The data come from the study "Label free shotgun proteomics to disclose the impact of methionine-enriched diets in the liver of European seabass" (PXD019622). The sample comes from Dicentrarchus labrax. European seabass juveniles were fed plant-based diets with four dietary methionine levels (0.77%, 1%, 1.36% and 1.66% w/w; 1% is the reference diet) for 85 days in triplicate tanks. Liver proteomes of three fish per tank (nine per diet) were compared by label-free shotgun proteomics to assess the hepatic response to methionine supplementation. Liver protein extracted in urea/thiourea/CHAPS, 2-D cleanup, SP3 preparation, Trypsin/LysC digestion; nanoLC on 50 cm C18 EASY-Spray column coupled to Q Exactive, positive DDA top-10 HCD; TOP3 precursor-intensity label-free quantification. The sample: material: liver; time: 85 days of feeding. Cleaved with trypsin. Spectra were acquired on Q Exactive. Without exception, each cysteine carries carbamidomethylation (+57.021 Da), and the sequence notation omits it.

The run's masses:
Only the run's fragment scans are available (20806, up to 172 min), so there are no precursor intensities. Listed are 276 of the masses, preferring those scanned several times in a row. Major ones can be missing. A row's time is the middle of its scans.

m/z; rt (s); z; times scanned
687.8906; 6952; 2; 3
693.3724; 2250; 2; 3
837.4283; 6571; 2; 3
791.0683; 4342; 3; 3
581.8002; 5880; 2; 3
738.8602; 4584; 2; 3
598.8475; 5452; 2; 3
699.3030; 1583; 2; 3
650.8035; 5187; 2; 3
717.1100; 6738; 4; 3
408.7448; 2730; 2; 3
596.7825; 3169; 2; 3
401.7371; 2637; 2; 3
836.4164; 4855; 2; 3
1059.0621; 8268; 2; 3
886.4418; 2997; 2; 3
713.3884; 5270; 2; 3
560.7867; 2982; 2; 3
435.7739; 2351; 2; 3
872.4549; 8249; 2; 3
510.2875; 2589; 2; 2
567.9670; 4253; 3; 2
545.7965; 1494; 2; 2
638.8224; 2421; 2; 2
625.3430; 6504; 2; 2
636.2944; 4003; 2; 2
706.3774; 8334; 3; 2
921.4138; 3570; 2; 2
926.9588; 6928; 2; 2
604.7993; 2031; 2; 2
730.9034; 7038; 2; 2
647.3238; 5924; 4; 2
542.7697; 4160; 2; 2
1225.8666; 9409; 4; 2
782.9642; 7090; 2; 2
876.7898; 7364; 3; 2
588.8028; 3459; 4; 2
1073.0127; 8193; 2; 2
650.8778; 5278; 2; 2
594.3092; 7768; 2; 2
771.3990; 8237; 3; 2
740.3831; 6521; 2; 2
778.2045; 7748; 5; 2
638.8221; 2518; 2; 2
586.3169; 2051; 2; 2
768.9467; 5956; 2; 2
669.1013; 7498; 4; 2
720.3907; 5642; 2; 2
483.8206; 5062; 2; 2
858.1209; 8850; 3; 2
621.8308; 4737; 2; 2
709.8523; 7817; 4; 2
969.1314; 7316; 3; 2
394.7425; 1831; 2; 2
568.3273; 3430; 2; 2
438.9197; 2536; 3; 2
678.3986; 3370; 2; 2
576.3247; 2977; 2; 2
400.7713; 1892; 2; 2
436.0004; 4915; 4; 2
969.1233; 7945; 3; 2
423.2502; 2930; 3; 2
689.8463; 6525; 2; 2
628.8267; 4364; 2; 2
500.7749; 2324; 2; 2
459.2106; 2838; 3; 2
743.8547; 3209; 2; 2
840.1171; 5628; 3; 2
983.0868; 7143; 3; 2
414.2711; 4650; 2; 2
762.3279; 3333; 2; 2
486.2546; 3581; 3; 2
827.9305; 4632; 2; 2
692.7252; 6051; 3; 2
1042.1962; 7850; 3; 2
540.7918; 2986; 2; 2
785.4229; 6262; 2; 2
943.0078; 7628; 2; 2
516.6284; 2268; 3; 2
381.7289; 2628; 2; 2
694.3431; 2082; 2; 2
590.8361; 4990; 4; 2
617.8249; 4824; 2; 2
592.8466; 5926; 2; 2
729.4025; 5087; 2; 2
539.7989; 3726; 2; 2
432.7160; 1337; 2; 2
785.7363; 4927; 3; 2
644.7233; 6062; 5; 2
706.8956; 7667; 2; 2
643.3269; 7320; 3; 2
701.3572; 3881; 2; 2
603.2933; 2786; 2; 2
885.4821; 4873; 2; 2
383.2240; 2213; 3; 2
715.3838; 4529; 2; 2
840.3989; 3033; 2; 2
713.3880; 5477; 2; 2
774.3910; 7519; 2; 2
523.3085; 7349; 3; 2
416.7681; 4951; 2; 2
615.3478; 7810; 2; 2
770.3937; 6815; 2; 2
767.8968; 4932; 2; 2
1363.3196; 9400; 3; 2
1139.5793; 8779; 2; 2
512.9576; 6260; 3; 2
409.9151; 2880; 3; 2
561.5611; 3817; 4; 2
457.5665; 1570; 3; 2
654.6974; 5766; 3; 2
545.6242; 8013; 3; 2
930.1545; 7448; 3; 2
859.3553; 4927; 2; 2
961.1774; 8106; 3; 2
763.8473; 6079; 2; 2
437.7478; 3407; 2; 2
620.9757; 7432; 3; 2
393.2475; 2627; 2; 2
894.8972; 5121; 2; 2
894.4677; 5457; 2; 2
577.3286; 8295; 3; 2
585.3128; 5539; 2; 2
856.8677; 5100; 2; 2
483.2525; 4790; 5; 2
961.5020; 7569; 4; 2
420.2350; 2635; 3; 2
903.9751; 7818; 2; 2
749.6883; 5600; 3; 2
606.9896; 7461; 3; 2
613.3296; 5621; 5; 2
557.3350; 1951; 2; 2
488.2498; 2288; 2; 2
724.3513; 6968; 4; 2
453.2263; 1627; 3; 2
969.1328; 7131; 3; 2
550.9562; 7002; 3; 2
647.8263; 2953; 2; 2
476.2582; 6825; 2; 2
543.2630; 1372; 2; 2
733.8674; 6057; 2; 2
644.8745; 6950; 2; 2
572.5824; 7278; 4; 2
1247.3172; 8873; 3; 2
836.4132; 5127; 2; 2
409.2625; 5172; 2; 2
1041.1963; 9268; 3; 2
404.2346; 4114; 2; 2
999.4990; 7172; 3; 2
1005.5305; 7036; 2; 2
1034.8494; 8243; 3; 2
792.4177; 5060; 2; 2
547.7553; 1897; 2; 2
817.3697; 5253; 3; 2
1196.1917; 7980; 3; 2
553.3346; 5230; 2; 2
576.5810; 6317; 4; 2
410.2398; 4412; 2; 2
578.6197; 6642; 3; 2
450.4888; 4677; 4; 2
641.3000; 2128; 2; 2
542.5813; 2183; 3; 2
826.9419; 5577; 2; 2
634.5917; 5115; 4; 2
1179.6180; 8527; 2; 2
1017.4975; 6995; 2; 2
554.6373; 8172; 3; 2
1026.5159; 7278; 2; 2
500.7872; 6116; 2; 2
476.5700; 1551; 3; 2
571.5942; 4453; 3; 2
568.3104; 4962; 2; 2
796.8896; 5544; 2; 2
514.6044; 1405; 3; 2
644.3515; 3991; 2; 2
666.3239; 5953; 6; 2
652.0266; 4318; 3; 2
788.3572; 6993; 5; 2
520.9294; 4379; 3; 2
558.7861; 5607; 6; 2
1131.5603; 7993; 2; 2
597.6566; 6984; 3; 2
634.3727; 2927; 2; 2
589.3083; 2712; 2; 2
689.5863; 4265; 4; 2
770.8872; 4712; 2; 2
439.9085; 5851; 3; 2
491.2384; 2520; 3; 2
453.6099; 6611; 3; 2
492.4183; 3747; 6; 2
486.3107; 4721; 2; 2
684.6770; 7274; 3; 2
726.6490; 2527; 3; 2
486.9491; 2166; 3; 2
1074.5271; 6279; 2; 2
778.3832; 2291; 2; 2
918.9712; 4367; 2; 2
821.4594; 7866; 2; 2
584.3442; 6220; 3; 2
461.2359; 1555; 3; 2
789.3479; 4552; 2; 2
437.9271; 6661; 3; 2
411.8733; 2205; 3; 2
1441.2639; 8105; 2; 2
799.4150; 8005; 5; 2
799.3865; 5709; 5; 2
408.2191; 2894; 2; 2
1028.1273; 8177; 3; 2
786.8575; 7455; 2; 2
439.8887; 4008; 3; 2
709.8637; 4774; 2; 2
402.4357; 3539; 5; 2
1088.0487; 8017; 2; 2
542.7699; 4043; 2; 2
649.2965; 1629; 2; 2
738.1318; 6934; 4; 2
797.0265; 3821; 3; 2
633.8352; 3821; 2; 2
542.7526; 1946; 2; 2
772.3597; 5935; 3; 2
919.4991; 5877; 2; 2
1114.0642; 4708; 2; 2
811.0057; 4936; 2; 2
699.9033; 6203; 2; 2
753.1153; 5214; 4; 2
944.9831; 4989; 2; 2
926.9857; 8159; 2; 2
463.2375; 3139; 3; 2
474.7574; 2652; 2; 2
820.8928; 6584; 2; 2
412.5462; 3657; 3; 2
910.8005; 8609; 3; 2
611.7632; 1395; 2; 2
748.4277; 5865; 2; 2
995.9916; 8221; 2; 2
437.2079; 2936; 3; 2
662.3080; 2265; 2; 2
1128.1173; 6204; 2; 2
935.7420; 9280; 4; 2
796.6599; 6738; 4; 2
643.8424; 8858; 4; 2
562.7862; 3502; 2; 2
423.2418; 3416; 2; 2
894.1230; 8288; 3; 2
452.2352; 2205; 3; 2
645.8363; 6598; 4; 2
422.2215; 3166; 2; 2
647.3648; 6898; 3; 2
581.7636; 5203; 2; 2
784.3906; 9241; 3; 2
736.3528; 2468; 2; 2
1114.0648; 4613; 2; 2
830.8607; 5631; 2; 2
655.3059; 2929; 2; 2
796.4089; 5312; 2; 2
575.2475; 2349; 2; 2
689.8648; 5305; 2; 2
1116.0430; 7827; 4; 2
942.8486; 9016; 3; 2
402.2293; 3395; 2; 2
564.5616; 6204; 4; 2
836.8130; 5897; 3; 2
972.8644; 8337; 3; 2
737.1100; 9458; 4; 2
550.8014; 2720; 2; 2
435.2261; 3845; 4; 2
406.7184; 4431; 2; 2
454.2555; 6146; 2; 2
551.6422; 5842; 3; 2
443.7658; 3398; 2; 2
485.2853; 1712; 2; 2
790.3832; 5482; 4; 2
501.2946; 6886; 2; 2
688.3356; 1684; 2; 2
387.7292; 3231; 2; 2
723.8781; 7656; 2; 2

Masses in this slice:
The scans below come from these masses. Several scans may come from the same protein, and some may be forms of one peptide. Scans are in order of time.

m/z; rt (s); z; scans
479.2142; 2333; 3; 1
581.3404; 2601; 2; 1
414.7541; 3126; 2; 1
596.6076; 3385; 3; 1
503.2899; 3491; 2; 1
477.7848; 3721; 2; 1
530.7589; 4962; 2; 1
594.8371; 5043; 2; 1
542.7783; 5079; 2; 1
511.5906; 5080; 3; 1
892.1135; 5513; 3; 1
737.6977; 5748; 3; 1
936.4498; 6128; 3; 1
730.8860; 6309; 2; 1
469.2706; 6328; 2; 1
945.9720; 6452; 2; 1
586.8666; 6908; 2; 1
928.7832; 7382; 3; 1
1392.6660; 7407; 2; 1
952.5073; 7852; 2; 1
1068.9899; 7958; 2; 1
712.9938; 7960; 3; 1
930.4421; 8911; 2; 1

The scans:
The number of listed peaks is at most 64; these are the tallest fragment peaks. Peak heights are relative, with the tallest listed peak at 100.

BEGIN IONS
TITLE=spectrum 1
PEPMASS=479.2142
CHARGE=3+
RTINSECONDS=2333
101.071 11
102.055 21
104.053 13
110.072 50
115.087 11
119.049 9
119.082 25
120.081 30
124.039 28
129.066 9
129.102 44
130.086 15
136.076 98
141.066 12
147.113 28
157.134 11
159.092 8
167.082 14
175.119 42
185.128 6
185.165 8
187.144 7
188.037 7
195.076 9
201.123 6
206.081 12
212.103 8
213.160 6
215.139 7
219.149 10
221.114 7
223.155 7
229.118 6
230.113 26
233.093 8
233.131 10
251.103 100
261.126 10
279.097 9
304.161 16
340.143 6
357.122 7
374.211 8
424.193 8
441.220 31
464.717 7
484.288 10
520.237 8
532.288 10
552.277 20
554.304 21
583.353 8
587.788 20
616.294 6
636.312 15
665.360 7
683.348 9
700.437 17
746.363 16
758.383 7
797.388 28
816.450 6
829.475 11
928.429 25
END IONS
Shortlist:
#1 GM(ox)AENDHLTFER (prob. 90%)
Identified fragments: 102.055 E immonium | 104.053 M immonium | 110.072 H immonium | 120.081 F immonium | 141.066 b2-CH4SO | 175.119 y1 | 212.103 b3-CH4SO | 304.161 y2 | 552.277 y4 | 616.294 y10++ | 665.360 y5

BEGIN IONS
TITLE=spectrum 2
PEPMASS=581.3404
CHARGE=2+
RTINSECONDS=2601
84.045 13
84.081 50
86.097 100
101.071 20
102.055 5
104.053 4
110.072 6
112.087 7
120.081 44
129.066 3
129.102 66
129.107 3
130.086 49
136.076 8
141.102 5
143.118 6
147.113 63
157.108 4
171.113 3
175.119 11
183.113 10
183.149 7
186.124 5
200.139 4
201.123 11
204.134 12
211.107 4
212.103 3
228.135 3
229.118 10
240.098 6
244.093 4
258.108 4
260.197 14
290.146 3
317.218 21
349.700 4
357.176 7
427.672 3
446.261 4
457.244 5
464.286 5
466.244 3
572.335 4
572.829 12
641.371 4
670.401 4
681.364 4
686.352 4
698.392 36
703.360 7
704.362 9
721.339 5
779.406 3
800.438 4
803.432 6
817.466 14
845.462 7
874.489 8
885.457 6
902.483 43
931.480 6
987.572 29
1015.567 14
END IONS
Shortlist:
#1 RIINSGGFGLK (prob. 99%)
Identified fragments: 84.081 K-NH3 immonium | 86.097 L/I immonium | 112.087 R-NH3 immonium | 120.081 F immonium | 129.102 y1-H2O | 130.086 y1-NH3 | 143.118 internal GL-CO | 147.113 y1 | 171.113 internal GL | 200.139 internal IN-CO | 228.135 internal IN | 260.197 y2 | 317.218 y3 | 349.700 b7++ | 464.286 y4 | 572.335 parent-H2O++ | 572.829 parent-NH3++ | 641.371 b6 | 670.401 a7 | 681.364 b7-NH3 | 698.392 b7 | 779.406 y8 | 817.466 a8 | 845.462 b8 | 874.489 a9 | 885.457 b9-NH3 | 902.483 b9 | 987.572 a10 | 1015.567 b10

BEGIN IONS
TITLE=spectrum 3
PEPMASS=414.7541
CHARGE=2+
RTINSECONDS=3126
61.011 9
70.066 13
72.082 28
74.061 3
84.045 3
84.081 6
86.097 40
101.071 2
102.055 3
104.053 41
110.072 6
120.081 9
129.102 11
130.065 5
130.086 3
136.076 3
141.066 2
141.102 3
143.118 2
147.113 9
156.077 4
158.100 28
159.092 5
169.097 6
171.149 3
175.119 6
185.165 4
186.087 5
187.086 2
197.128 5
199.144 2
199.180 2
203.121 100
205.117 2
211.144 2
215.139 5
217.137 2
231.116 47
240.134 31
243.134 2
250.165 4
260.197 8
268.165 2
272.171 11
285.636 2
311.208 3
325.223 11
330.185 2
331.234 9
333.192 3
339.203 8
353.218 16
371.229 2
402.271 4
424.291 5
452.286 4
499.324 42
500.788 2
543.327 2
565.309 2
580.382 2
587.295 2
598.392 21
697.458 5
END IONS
Shortlist:
#1 MVVPAALK (prob. 99%)
Identified fragments: 70.066 P immonium | 72.082 V immonium | 84.081 K-NH3 immonium | 86.097 L/I immonium | 104.053 M immonium | 129.102 y1-H2O | 130.086 y1-NH3 | 141.102 internal PA-CO | 147.113 y1 | 169.097 internal PA | 171.149 internal VV-CO | 197.128 internal VP | 199.144 internal VV | 203.121 a2 | 231.116 b2 | 240.134 internal PAA | 250.165 y5++ | 260.197 y2 | 268.165 internal VPA | 330.185 b3 | 331.234 y3 | 339.203 internal VPAA | 353.218 internal PAAL | 402.271 y4 | 499.324 y5 | 598.392 y6 | 697.458 y7

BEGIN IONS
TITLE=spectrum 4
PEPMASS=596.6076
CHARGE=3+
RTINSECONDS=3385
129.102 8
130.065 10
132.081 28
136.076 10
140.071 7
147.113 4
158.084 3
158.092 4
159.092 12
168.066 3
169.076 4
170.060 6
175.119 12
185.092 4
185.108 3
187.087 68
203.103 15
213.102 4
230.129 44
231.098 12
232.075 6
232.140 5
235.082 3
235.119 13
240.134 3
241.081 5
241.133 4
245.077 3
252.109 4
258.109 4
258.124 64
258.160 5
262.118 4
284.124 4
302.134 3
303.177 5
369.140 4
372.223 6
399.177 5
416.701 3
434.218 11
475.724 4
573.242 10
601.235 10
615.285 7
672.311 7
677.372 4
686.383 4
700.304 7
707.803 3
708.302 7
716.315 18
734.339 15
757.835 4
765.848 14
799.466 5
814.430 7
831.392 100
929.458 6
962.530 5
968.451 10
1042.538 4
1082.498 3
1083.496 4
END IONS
Shortlist:
#1 AWVSDFNHPHYMAGR (prob. 98%)
Identified fragments: 136.076 Y immonium | 158.092 y1-NH3 | 159.092 W immonium | 175.119 y1 | 230.129 a2 | 232.140 y2 | 235.119 internal HP | 252.109 internal NH | 258.124 b2 | 262.118 internal FN | 284.124 internal VSD-H2O | 302.134 internal VSD | 303.177 y3 | 399.177 internal FNH | 434.218 y4 | 615.285 y10++ | 707.803 y12-NH3++ | 716.315 y12++ | 734.339 y6 | 765.848 y13++ | 831.392 y7 | 968.451 y8 | 1082.498 y9 | 1083.496 y9 M+1

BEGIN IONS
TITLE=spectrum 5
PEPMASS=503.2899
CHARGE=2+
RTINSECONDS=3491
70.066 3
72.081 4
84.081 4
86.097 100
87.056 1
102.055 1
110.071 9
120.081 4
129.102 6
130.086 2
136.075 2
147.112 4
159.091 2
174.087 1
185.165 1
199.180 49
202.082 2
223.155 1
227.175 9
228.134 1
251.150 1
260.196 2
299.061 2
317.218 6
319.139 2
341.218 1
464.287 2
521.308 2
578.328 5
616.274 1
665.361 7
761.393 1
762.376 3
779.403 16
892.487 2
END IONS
Relative to scan 2, this peptide measures about 156.10 Da lighter. Recurring here: scan 2's y1, y2, y3, y4 and y8.
Shortlist:
#1 IINSGGFGLK (prob. 99%)
Identified fragments: 84.081 K-NH3 immonium | 86.097 L/I immonium | 87.056 N immonium | 120.081 F immonium | 129.102 y1-H2O | 130.086 y1-NH3 | 147.112 y1 | 174.087 internal NS-CO | 199.180 a2 | 202.082 internal NS | 227.175 b2 | 228.134 internal IN | 260.196 y2 | 317.218 y3 | 319.139 internal GGFG | 341.218 b3 | 464.287 y4 | 521.308 y5 | 578.328 y6 | 665.361 y7 | 761.393 y8-H2O | 762.376 y8-NH3 | 779.403 y8 | 892.487 y9

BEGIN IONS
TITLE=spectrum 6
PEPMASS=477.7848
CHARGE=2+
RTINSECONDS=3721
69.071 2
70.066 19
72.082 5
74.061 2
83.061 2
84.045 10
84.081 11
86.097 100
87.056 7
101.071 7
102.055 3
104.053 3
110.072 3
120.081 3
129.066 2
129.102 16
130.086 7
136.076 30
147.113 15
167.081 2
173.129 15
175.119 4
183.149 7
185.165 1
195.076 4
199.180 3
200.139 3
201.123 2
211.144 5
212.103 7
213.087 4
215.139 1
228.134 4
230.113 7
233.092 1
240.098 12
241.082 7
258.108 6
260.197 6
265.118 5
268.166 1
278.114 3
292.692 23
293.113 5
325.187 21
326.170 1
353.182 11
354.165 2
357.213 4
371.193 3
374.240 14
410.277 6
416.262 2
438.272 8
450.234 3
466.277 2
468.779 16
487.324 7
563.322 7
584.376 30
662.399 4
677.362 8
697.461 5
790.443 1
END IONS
Shortlist:
#1 QELPINIK (prob. 99%)
Identified fragments: 70.066 P immonium | 84.045 E-H2O immonium | 84.081 K-NH3 immonium | 86.097 L/I immonium | 87.056 N immonium | 101.071 a1 | 102.055 E immonium | 129.102 y1-H2O | 130.086 y1-NH3 | 147.113 y1 | 183.149 internal LP-CO | 200.139 internal IN-CO | 211.144 internal LP | 228.134 internal IN | 230.113 a2 | 240.098 b2-H2O | 241.082 b2-NH3 | 258.108 b2 | 260.197 y2 | 292.692 y5++ | 325.187 internal PIN | 353.182 b3-H2O | 354.165 b3-NH3 | 357.213 y3-NH3 | 371.193 b3 | 374.240 y3 | 438.272 internal LPIN | 450.234 b4-H2O | 468.779 parent-H2O++ | 487.324 y4 | 563.322 b5-H2O | 584.376 y5 | 677.362 b6-H2O | 697.461 y6 | 790.443 b7-H2O

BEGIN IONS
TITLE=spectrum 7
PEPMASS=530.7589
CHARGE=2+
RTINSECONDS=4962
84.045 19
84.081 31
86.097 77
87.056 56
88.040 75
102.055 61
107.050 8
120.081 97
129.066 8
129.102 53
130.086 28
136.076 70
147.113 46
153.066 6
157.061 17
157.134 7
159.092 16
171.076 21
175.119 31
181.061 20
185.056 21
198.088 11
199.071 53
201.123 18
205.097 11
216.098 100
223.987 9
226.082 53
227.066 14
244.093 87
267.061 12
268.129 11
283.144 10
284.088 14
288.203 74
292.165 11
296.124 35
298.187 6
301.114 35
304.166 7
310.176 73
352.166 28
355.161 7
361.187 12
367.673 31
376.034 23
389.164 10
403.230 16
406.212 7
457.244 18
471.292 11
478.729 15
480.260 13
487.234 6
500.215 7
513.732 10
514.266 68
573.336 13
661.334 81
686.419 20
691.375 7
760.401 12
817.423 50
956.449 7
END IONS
Shortlist:
#1 NEGVFGFYK (prob. 99%)
Identified fragments: 84.045 E-H2O immonium | 84.081 K-NH3 immonium | 87.056 a1 | 102.055 E immonium | 120.081 F immonium | 129.102 y1-H2O | 130.086 y1-NH3 | 136.076 Y immonium | 147.113 y1 | 205.097 internal FG | 216.098 a2 | 226.082 b2-H2O | 227.066 b2-NH3 | 244.093 b2 | 284.088 b3-NH3 | 292.165 y2-H2O | 301.114 b3 | 304.166 internal GVF | 310.176 y2 | 352.166 internal FGF | 361.187 internal GVFG | 457.244 y3 | 514.266 y4 | 661.334 y5 | 760.401 y6 | 817.423 y7

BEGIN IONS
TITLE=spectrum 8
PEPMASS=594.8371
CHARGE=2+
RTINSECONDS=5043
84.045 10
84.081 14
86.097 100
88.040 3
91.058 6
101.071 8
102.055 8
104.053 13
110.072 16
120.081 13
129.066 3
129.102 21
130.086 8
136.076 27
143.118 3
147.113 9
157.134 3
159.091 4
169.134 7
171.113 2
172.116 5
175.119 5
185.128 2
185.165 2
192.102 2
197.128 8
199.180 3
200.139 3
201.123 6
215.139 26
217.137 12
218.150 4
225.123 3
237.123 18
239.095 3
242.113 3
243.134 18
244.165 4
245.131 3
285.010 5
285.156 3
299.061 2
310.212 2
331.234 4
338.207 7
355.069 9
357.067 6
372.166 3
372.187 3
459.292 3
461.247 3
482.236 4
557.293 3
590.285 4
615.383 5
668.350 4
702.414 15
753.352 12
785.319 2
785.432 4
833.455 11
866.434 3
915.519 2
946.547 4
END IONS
Shortlist:
#1 ELLMSGVQLAK (prob. 99%)
Identified fragments: 84.045 E-H2O immonium | 84.081 K-NH3 immonium | 86.097 L/I immonium | 101.071 Q immonium | 102.055 a1 | 104.053 M immonium | 129.102 y1-H2O | 130.086 y1-NH3 | 147.113 y1 | 157.134 internal LA-CO | 185.128 internal LA | 200.139 y2-H2O | 201.123 y2-NH3 | 215.139 a2 | 217.137 internal LM-CO | 218.150 y2 | 225.123 b2-H2O | 243.134 b2 | 245.131 internal LM | 285.156 internal GVQ | 331.234 y3 | 338.207 b3-H2O | 372.187 internal SGVQ | 459.292 y4 | 615.383 y6 | 702.414 y7 | 833.455 y8 | 946.547 y9

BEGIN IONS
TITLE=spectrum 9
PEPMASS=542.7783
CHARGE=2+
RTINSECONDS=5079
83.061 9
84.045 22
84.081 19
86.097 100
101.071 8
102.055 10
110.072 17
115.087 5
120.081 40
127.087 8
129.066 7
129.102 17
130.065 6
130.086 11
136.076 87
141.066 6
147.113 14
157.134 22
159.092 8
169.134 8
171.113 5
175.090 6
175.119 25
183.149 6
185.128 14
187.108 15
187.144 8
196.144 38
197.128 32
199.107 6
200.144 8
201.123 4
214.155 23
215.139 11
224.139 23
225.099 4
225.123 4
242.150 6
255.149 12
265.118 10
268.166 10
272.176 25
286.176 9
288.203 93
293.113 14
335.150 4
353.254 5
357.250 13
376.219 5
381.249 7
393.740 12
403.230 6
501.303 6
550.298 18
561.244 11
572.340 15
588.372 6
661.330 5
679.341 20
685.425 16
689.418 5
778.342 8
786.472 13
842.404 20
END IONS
Shortlist: no reliable match
Part of the spectrum fits: ALTLIAGSPLK/2 at m/z 542.34, with 147.113 y1 | 185.128 b2 | 286.176 b3 | 357.250 y3 | 501.303 y5 | 572.340 y6 | 685.425 y7

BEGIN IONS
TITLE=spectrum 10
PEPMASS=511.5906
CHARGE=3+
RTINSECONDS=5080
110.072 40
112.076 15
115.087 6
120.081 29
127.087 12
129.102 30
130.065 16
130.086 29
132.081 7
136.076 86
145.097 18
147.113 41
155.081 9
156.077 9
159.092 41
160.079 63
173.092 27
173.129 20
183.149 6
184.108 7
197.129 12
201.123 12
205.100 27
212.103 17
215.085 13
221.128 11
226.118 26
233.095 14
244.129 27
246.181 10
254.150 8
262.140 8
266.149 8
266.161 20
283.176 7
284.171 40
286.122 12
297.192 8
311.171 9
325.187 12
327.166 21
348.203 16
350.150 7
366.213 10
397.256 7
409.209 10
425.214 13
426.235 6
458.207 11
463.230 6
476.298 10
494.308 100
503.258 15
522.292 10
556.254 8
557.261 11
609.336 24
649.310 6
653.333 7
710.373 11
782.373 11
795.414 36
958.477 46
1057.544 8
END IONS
Shortlist:
#1 MTAATVYWDPLHK (prob. 99%)
Identified fragments: 110.072 H immonium | 129.102 y1-H2O | 130.086 y1-NH3 | 136.076 Y immonium | 145.097 internal TA-CO | 147.113 y1 | 155.081 internal TA-H2O | 159.092 W immonium | 173.092 internal TA | 173.129 internal TV-CO | 201.123 internal TV | 205.100 a2 | 215.085 b2-H2O | 226.118 internal TAA-H2O | 233.095 b2 | 244.129 internal TAA | 266.161 y2-H2O | 284.171 y2 | 286.122 b3-H2O | 348.203 internal PLH | 350.150 internal YW | 397.256 y3 | 458.207 b5-H2O | 463.230 internal DPLH | 476.298 y4-H2O | 494.308 y4 | 609.336 y5 | 795.414 y6 | 958.477 y7 | 1057.544 y8

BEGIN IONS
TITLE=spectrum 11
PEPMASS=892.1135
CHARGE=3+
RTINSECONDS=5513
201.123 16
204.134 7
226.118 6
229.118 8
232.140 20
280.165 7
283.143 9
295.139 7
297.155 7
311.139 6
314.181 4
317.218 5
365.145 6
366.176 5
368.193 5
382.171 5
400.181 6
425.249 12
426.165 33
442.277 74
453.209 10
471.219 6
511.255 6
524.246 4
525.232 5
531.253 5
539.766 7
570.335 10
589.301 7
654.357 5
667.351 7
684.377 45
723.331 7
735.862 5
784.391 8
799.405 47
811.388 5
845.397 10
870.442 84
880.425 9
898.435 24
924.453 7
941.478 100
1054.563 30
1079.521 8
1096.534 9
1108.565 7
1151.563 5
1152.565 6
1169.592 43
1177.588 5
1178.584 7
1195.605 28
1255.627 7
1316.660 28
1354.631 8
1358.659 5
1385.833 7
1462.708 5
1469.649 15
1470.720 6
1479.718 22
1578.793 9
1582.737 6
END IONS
Shortlist:
#1 SSGPAAANKNPTVYFDIAADNQPLGR (prob. 99%)
Identified fragments: 201.123 internal TV | 226.118 internal QP | 229.118 internal DI | 232.140 y2 | 297.155 internal GPAA | 311.139 b4-H2O | 314.181 internal ANK | 382.171 b5-H2O | 400.181 b5 | 425.249 y4-NH3 | 426.165 internal YFD | 442.277 y4 | 453.209 b6-H2O | 471.219 b6 | 511.255 internal TVYF | 524.246 b7-H2O | 525.232 internal VYFD | 539.766 b12-H2O++ | 570.335 y5 | 589.301 b13-H2O++ | 667.351 y6-NH3 | 684.377 y6 | 723.331 internal PTVYFD | 784.391 b9 | 799.405 y7 | 870.442 y8 | 880.425 b10-H2O | 898.435 b10 | 924.453 y9-NH3 | 941.478 y9 | 1054.563 y10 | 1096.534 b12 | 1152.565 y11-NH3 | 1169.592 y11 | 1177.588 b13-H2O | 1178.584 b13-NH3 | 1195.605 b13 | 1316.660 y12 | 1358.659 b14 | 1479.718 y13 | 1578.793 y14

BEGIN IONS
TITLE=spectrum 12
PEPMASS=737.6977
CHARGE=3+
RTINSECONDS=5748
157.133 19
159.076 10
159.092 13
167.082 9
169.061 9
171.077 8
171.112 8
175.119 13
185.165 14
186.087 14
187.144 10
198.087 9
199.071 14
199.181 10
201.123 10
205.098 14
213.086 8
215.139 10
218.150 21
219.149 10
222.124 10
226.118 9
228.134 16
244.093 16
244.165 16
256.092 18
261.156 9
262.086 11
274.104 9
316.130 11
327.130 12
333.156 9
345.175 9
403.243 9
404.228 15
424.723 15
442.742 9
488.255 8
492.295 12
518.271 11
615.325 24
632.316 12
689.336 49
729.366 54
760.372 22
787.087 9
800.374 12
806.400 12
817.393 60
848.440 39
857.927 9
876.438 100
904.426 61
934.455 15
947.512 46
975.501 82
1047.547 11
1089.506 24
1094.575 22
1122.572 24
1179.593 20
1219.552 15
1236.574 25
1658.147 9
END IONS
Shortlist:
#1 VFRPDNFVFGQSGAGNNWAK (prob. 99%)
Identified fragments: 159.092 W immonium | 186.087 internal GQ | 201.123 y2-NH3 | 205.098 internal FG | 213.086 internal PD | 218.150 y2 | 219.149 a2 | 327.130 internal PDN | 333.156 internal FGQ | 345.175 y6++ | 403.243 b3 | 404.228 y3 | 488.255 b8++ | 518.271 y4 | 615.325 b5 | 632.316 y5 | 689.336 y6 | 729.366 b6 | 760.372 y7 | 800.374 y8-NH3 | 817.393 y8 | 848.440 a7 | 876.438 b7 | 904.426 y9 | 947.512 a8 | 975.501 b8 | 1089.506 y11 | 1094.575 a9 | 1122.572 b9 | 1179.593 b10 | 1219.552 y12-NH3 | 1236.574 y12

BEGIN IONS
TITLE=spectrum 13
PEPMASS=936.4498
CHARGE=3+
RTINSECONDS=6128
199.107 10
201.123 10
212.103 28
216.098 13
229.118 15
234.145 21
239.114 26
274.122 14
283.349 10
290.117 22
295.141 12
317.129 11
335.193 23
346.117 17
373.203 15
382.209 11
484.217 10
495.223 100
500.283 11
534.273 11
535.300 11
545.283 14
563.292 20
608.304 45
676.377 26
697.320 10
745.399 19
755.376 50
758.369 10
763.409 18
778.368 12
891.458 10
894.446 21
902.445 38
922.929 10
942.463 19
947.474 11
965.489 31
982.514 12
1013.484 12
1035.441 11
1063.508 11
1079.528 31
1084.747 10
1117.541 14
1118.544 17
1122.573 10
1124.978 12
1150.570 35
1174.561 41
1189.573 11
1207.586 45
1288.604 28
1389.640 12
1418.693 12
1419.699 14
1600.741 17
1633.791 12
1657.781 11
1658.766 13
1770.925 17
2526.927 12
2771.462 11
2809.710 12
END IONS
Shortlist:
#1 HTGPGILSMANAGPNTNGSQFFICTSK (prob. 99%)
Identified fragments: 201.123 internal LS | 212.103 internal PN | 216.098 internal NT | 234.145 y2 | 239.114 b2 | 274.122 internal IC | 290.117 internal SMA | 317.129 internal MAN | 335.193 y3 | 373.203 b8-H2O++ | 382.209 b8++ | 484.217 internal PNTNG | 495.223 y4 | 535.300 a6 | 545.283 b6-H2O | 563.292 b6 | 608.304 y5 | 676.377 b7 | 745.399 b8-H2O | 755.376 y6 | 763.409 b8 | 894.446 b9 | 902.445 y7 | 947.474 b10-H2O | 965.489 b10 | 1013.484 y8-NH3 | 1079.528 b11 | 1117.541 y9 | 1118.544 y9 M+1 | 1122.573 a12 | 1150.570 b12 | 1174.561 y10 | 1189.573 b13-H2O | 1207.586 b13 | 1288.604 y11 | 1389.640 y12 | 1418.693 b15 | 1419.699 b15 M+1 | 1600.741 y14 | 1633.791 b17 | 1657.781 y15

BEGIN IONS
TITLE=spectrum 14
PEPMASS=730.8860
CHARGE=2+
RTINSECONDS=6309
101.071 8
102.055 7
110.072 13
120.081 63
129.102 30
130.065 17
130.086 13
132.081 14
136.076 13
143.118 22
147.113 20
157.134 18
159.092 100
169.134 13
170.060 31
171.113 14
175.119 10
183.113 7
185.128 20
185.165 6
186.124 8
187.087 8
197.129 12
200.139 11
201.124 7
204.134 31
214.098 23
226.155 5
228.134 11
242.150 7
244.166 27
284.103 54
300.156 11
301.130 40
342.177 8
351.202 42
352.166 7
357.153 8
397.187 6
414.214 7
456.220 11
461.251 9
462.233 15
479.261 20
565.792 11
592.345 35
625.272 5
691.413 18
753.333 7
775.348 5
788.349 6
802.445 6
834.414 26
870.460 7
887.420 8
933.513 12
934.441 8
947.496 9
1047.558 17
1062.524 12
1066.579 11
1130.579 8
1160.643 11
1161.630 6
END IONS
Shortlist:
#1 WNLNNQVLQFGK (prob. 99%)
Identified fragments: 101.071 Q immonium | 120.081 F immonium | 129.102 y1-H2O | 130.086 y1-NH3 | 147.113 y1 | 159.092 W immonium | 186.124 y2-H2O | 200.139 internal NL-CO | 204.134 y2 | 228.134 internal NL | 242.150 internal LQ | 284.103 b2-NH3 | 301.130 b2 | 342.177 internal NLN | 351.202 y3 | 357.153 internal NNQ | 397.187 b3-NH3 | 414.214 b3 | 456.220 internal NLNN | 461.251 y4-H2O | 462.233 y4-NH3 | 479.261 y4 | 592.345 y5 | 625.272 b5-NH3 | 691.413 y6 | 753.333 b6-NH3 | 802.445 y7-NH3 | 933.513 y8 | 1047.558 y9 | 1160.643 y10

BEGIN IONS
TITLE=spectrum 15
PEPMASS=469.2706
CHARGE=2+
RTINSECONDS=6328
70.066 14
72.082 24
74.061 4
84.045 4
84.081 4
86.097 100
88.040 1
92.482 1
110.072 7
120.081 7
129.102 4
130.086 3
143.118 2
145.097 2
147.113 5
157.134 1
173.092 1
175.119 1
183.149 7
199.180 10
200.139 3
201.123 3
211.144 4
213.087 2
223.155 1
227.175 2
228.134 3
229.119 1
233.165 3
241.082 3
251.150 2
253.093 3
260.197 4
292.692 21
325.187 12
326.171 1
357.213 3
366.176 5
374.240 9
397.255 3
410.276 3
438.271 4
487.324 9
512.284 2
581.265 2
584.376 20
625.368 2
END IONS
Relative to scan 6, this peptide measures about 17.03 Da lighter. Shared peaks include that scan's y1, y2, y3, y4, y5 and y5++. Shifted by that mass: scan 6's b2 to 241.082.
Shortlist:
#1 (pyro)-QELPINIK (prob. 99%)
Identified fragments: 70.066 P immonium | 84.045 a1 | 84.081 K-NH3 immonium | 86.097 L/I immonium | 129.102 y1-H2O | 130.086 y1-NH3 | 147.113 y1 | 183.149 internal LP-CO | 200.139 internal IN-CO | 211.144 internal LP | 213.087 a2 | 228.134 internal IN | 241.082 b2 | 260.197 y2 | 292.692 y5++ | 325.187 internal PIN | 326.171 a3 | 357.213 y3-NH3 | 374.240 y3 | 438.271 internal LPIN | 487.324 y4 | 584.376 y5

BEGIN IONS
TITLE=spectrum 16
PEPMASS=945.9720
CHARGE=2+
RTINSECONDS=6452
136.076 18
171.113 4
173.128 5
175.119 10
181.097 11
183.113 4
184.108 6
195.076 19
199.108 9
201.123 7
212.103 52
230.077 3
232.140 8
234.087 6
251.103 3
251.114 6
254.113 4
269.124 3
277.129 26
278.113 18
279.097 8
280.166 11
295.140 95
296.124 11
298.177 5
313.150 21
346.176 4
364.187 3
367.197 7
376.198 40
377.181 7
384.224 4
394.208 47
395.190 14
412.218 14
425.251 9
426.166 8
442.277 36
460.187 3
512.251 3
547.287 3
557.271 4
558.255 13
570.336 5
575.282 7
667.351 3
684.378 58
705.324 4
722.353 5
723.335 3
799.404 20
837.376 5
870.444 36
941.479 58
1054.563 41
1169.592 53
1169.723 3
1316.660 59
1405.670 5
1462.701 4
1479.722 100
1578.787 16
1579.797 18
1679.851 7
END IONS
Relative to scan 11, this peptide measures about 783.39 Da lighter. Recurring here: scan 11's y7, y8, y9, y10, y11, y12, y13 and y14. Shifted by that mass: that scan's b12 to 313.150 (b3 here), b13 to 412.218 (b4 here), b14 to 575.282 (b5 here).
Shortlist:
#1 NPTVYFDIAADNQPLGR (prob. 99%)
Identified fragments: 136.076 Y immonium | 171.113 internal LG | 173.128 internal TV-CO | 175.119 y1 | 181.097 internal PT-H2O | 183.113 internal TV-H2O | 184.108 a2 | 195.076 b2-NH3 | 199.108 internal PT | 201.123 internal TV | 212.103 b2 | 230.077 internal DN | 232.140 y2 | 280.166 internal PTV-H2O | 295.140 b3-H2O | 296.124 b3-NH3 | 298.177 internal PTV | 313.150 b3 | 346.176 internal TVY-H2O | 364.187 internal TVY | 384.224 a4 | 394.208 b4-H2O | 395.190 b4-NH3 | 412.218 b4 | 425.251 y4-NH3 | 426.166 internal YFD | 442.277 y4 | 547.287 a5 | 557.271 b5-H2O | 558.255 b5-NH3 | 570.336 y5 | 575.282 b5 | 667.351 y6-NH3 | 684.378 y6 | 705.324 b6-NH3 | 722.353 b6 | 723.335 internal PTVYFD | 799.404 y7 | 837.376 b7 | 870.444 y8 | 941.479 y9 | 1054.563 y10 | 1169.592 y11 | 1316.660 y12 | 1462.701 y13-NH3 | 1479.722 y13 | 1578.787 y14 | 1579.797 y14 M+1 | 1679.851 y15

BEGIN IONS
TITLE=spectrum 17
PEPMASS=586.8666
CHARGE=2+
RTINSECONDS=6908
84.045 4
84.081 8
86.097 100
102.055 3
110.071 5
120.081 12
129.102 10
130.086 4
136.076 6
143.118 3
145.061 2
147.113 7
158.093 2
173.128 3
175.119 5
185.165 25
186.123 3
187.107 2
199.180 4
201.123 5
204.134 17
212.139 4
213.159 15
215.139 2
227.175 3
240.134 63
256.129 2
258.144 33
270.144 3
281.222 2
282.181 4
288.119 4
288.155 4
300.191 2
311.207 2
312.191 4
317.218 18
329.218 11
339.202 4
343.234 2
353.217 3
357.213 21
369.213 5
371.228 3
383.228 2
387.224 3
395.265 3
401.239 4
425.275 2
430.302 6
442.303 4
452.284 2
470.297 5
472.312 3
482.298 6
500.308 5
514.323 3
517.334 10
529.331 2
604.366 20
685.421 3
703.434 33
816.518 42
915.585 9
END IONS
Shortlist:
#1 GSLVIVSSLLGK (prob. 99%)
Identified fragments: 84.081 K-NH3 immonium | 86.097 L/I immonium | 129.102 y1-H2O | 130.086 y1-NH3 | 145.061 b2 | 147.113 y1 | 173.128 internal SL-CO | 185.165 internal LV-CO | 186.123 y2-H2O | 187.107 y2-NH3 | 199.180 internal LL-CO | 201.123 internal SL | 204.134 y2 | 213.159 internal LV | 227.175 internal LL | 240.134 b3-H2O | 258.144 b3 | 270.144 internal SSL-H2O | 288.155 internal SSL | 300.191 y3-NH3 | 317.218 y3 | 329.218 a4 | 339.202 b4-H2O | 357.213 b4 | 371.228 internal SLLG | 387.224 internal IVSS | 401.239 internal SSLL | 430.302 y4 | 442.303 a5 | 452.284 b5-H2O | 470.297 b5 | 500.308 y5-NH3 | 517.334 y5 | 604.366 y6 | 685.421 y7-H2O | 703.434 y7 | 816.518 y8 | 915.585 y9

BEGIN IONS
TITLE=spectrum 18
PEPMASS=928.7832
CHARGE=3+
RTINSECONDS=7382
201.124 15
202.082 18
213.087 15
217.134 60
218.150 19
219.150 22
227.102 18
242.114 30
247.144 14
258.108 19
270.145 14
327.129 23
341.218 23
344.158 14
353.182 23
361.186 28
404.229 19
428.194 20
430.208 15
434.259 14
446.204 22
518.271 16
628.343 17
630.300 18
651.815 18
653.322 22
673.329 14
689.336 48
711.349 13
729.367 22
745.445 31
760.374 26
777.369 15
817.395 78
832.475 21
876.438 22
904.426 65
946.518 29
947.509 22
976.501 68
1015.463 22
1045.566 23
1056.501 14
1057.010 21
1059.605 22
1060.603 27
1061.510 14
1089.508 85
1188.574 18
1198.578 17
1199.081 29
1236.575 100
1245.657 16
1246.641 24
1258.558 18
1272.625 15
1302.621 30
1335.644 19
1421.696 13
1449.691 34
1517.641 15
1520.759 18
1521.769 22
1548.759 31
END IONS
Compared with scan 12, the neutral mass is about 573.26 Da heavier. The peaks in common include scan 12's y3, y4, y6, y7, y8, y9, y11 and y12. Shifted by that mass: that scan's b3 to 976.501 (b9 here), b5 to 1188.574 (b11 here), b6 to 1302.621 (b12 here), b7 to 1449.691 (b13 here), b8 to 1548.759 (b14 here).
Shortlist:
#1 SGPFGQVFRPDNFVFGQSGAGNNWAK (prob. 99%)
Identified fragments: 201.124 y2-NH3 | 213.087 internal PD | 218.150 y2 | 219.150 internal VF-CO | 242.114 b3 | 247.144 internal VF | 327.129 internal PDN | 344.158 internal QSGA | 361.186 internal NFV | 404.229 y3 | 428.194 b5-H2O | 430.208 internal PFGQ | 446.204 b5 | 518.271 y4 | 651.815 b12++ | 673.329 b7 | 689.336 y6 | 760.374 y7 | 817.395 y8 | 904.426 y9 | 976.501 b9 | 1015.463 y10-NH3 | 1056.501 y19++ | 1057.010 y19++ M+1 | 1089.508 y11 | 1188.574 b11 | 1198.578 y22++ | 1199.081 y22++ M+1 | 1236.575 y12 | 1302.621 b12 | 1335.644 y13 | 1421.696 a13 | 1449.691 b13 | 1520.759 a14 | 1521.769 a14 M+1 | 1548.759 b14

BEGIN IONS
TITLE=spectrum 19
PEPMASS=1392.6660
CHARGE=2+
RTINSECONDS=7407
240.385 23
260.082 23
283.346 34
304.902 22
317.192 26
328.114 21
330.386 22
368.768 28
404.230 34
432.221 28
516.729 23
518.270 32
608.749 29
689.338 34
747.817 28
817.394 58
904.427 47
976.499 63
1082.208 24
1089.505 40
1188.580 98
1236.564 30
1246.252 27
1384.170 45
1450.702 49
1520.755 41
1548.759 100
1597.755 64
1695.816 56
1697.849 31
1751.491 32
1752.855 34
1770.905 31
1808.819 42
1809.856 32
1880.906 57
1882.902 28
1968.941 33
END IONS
Same neutral mass as scan 18, in a different charge state and at about the same time. The peaks in common include scan 18's b14, y3, y4, y6, y8, y9, y11 and y12.
Shortlist:
#1 SGPFGQVFRPDNFVFGQSGAGNNWAK (prob. 90%)
Identified fragments: 404.230 y3 | 432.221 internal FGQV | 518.270 y4 | 689.338 y6 | 817.394 y8 | 904.427 y9 | 976.499 b9 | 1089.505 y11 | 1188.580 b11 | 1236.564 y12 | 1384.170 parent-NH3++ | 1520.755 a14 | 1548.759 b14 | 1695.816 b15 | 1752.855 b16 | 1808.819 y17 | 1880.906 b17

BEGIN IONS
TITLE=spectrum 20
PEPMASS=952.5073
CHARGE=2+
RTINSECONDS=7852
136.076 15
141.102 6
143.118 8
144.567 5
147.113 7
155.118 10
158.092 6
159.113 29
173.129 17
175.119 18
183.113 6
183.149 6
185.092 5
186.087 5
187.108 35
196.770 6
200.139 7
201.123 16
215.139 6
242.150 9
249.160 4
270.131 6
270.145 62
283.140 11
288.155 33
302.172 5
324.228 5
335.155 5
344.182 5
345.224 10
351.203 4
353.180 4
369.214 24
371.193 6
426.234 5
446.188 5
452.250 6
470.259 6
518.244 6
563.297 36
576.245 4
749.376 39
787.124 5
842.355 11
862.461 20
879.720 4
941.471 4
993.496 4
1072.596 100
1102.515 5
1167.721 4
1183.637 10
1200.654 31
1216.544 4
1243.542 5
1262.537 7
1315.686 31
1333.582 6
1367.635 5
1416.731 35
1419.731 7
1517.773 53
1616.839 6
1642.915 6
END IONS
Shortlist:
#1 SVTVTTDQPLLWSMGIR (prob. 90%)
Identified fragments: 158.092 y1-NH3 | 159.113 a2 | 173.129 internal VT-CO | 175.119 y1 | 183.113 internal VT-H2O | 187.108 b2 | 201.123 internal VT | 270.145 b3-H2O | 288.155 b3 | 302.172 internal TVT | 324.228 internal PLL | 345.224 y3 | 369.214 b4-H2O | 446.188 internal TTDQ | 470.259 b5-H2O | 518.244 internal LWSM | 563.297 y5 | 749.376 y6 | 862.461 y7 | 1072.596 y9 | 1183.637 y10-NH3 | 1200.654 y10 | 1315.686 y11 | 1416.731 y12 | 1517.773 y13 | 1616.839 y14

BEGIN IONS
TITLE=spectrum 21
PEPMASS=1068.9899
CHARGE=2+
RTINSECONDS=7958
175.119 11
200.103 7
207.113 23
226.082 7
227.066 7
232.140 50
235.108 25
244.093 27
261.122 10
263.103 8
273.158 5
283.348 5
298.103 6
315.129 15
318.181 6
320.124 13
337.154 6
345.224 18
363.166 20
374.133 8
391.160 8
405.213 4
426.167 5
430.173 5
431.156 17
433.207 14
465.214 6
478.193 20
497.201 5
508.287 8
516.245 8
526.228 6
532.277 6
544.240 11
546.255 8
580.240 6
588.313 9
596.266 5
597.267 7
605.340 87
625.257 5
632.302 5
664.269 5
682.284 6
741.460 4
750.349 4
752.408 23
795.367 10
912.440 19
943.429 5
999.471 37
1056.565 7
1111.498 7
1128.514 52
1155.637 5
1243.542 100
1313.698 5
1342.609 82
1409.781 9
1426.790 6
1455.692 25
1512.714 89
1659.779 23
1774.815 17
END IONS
Shortlist:
#1 YAQDFGLVDESCFPYIGR (prob. 99%)
Identified fragments: 175.119 y1 | 200.103 internal AQ | 207.113 a2 | 232.140 y2 | 235.108 b2 | 244.093 internal QD | 261.122 internal PY | 263.103 internal DF | 315.129 internal AQD | 318.181 internal FGL | 320.124 internal DFG | 345.224 y3 | 363.166 b3 | 391.160 internal QDF | 433.207 internal DFGL | 478.193 b4 | 508.287 y4 | 588.313 y5-NH3 | 597.267 a5 | 605.340 y5 | 625.257 b5 | 664.269 b6-H2O | 682.284 b6 | 752.408 y6 | 795.367 b7 | 912.440 y7 | 943.429 y16-NH3++ | 999.471 y8 | 1128.514 y9 | 1243.542 y10 | 1342.609 y11 | 1455.692 y12 | 1512.714 y13 | 1659.779 y14 | 1774.815 y15

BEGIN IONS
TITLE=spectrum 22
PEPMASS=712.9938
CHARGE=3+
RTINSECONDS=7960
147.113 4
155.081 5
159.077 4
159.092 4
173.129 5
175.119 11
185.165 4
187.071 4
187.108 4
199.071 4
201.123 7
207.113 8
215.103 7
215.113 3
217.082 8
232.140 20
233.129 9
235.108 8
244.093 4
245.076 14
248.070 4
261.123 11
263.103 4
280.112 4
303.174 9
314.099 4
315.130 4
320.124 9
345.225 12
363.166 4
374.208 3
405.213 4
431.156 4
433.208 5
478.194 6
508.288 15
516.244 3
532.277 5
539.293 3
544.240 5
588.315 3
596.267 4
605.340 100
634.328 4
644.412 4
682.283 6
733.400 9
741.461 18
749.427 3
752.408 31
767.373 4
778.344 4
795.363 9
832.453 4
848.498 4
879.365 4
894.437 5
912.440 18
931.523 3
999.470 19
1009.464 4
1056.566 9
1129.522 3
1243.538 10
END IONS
Same neutral mass as scan 21, at another charge and at about the same time. The peaks in common include scan 21's y2, y3, y4, y5, y6, y7, y8 and y10.
Shortlist:
#1 YAQDFGLVDESCFPYIGR (prob. 99%)
Identified fragments: 175.119 y1 | 187.108 internal VD-CO | 199.071 internal ES-H2O | 207.113 a2 | 215.103 internal VD | 215.113 y2-NH3 | 217.082 internal ES | 232.140 y2 | 233.129 internal PY-CO | 235.108 b2 | 244.093 internal QD | 245.076 internal DE | 248.070 internal SC | 261.123 internal PY | 263.103 internal DF | 303.174 y5++ | 315.130 internal AQD | 320.124 internal DFG | 345.225 y3 | 363.166 b3 | 374.208 internal PYI | 433.208 internal DFGL | 478.194 b4 | 508.288 y4 | 588.315 y5-NH3 | 605.340 y5 | 682.283 b6 | 752.408 y6 | 767.373 a7 | 778.344 b7-NH3 | 795.363 b7 | 894.437 b8 | 912.440 y7 | 999.470 y8 | 1009.464 b9 | 1243.538 y10

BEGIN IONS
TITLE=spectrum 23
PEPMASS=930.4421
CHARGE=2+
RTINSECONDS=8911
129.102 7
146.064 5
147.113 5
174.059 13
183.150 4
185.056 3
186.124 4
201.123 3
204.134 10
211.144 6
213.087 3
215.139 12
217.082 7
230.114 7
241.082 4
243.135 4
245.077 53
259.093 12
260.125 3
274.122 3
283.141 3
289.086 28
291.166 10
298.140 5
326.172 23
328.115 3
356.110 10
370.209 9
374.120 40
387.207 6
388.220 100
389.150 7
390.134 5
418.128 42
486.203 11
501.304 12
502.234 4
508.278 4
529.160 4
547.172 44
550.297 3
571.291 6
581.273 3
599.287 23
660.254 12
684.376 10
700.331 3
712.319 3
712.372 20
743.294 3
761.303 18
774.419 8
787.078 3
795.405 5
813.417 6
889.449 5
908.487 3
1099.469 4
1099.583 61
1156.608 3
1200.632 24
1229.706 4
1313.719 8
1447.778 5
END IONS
Shortlist:
#1 (ac)-MDEELTPLDCLLPSGK (prob. 99%)
Identified fragments: 129.102 y1-H2O | 146.064 a1 | 147.113 y1 | 174.059 b1 | 183.150 internal PL-CO | 186.124 y2-H2O | 204.134 y2 | 211.144 internal PL | 215.139 internal LT | 217.082 internal DE-CO | 241.082 internal EE-H2O | 243.135 internal EL | 245.077 internal DE | 259.093 internal EE | 274.122 internal CL | 289.086 b2 | 291.166 y3 | 326.172 internal PLD | 356.110 internal DEE-H2O | 370.209 y4-H2O | 374.120 internal DEE | 387.207 internal CLL | 388.220 y4 | 389.150 internal LDC | 390.134 a3 | 418.128 b3 | 486.203 internal PLDC | 501.304 y5 | 502.234 internal LDCL | 529.160 b4-H2O | 547.172 b4 | 550.297 y10++ | 599.287 internal PLDCL | 660.254 b5 | 712.372 internal PLDCLL | 743.294 b6-H2O | 761.303 b6 | 774.419 y7 | 889.449 y8 | 1099.583 y10 | 1200.632 y11 | 1313.719 y12

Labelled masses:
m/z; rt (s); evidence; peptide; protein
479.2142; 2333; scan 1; GM(ox)AENDHLTFER; Methyltransferase type 11 domain-containing protein (A0A8P4K567)
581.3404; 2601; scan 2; RIINSGGFGLK; slc25a21
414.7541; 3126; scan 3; MVVPAALK; Large ribosomal subunit protein uL13 (A0A8C4DAL9)
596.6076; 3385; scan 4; AWVSDFNHPHYMAGR; cndp2
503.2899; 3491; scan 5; IINSGGFGLK; slc25a21
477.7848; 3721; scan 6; QELPINIK; cndp2
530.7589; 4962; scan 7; NEGVFGFYK; slc25a21
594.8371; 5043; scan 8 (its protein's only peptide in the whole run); ELLMSGVQLAK; Zgc:172121 (A0A8C4HI00) (rests on one peptide)
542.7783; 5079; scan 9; not assigned; -
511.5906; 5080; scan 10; MTAATVYWDPLHK; plbd1a
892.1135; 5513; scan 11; SSGPAAANKNPTVYFDIAADNQPLGR; Peptidyl-prolyl cis-trans isomerase (A0A8C4HRW5)
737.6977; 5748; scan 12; VFRPDNFVFGQSGAGNNWAK; tubb2b
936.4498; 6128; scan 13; HTGPGILSMANAGPNTNGSQFFICTSK; Peptidyl-prolyl cis-trans isomerase (A0A8C4HRW5)
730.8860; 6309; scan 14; WNLNNQVLQFGK; TPK1
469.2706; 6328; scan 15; (pyro)-QELPINIK; cndp2
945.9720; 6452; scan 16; NPTVYFDIAADNQPLGR; Peptidyl-prolyl cis-trans isomerase (A0A8C4HRW5)
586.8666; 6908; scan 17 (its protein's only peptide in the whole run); GSLVIVSSLLGK; hsd11b1la (rests on one peptide)
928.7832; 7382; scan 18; SGPFGQVFRPDNFVFGQSGAGNNWAK; tubb2b
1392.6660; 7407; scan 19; SGPFGQVFRPDNFVFGQSGAGNNWAK; tubb2b
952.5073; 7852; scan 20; SVTVTTDQPLLWSMGIR; TPK1
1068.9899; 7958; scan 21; YAQDFGLVDESCFPYIGR; Dipeptidyl peptidase 1 (A0A8C4NQH2)
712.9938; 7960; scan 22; YAQDFGLVDESCFPYIGR; Dipeptidyl peptidase 1 (A0A8C4NQH2)
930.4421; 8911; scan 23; (ac)-MDEELTPLDCLLPSGK; TPK1

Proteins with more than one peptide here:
- Scans 2, 5 and 7: 3 peptides of Mitochondrial 2-oxodicarboxylate carrier (slc25a21, A0A8P4FWY8). These scans cover residues 77-85 and 167-177 of its 319 residues.
- Scans 4, 6 and 15: 2 peptides of Cytosolic non-specific dipeptidase (cndp2, A0A8C4EXP8). These scans cover residues 152-159 and 384-398 of its 469 residues.
- Scans 11, 13 and 16: 3 peptides of Peptidyl-prolyl cis-trans isomerase (LOC127373105, A0A8C4HRW5). These scans cover residues 24-49 and 122-148 of its 195 residues.
- Scans 12, 18 and 19: 2 peptides of Tubulin beta chain (tubb2b, A0A8P4FVI1). These scans cover residues 78-103 of its 445 residues.
- Scans 14, 20 and 23: 3 peptides of Thiamine pyrophosphokinase 1 (TPK1, E6ZIH3). These scans cover residues 1-16, 200-211 and 230-246 of its 250 residues.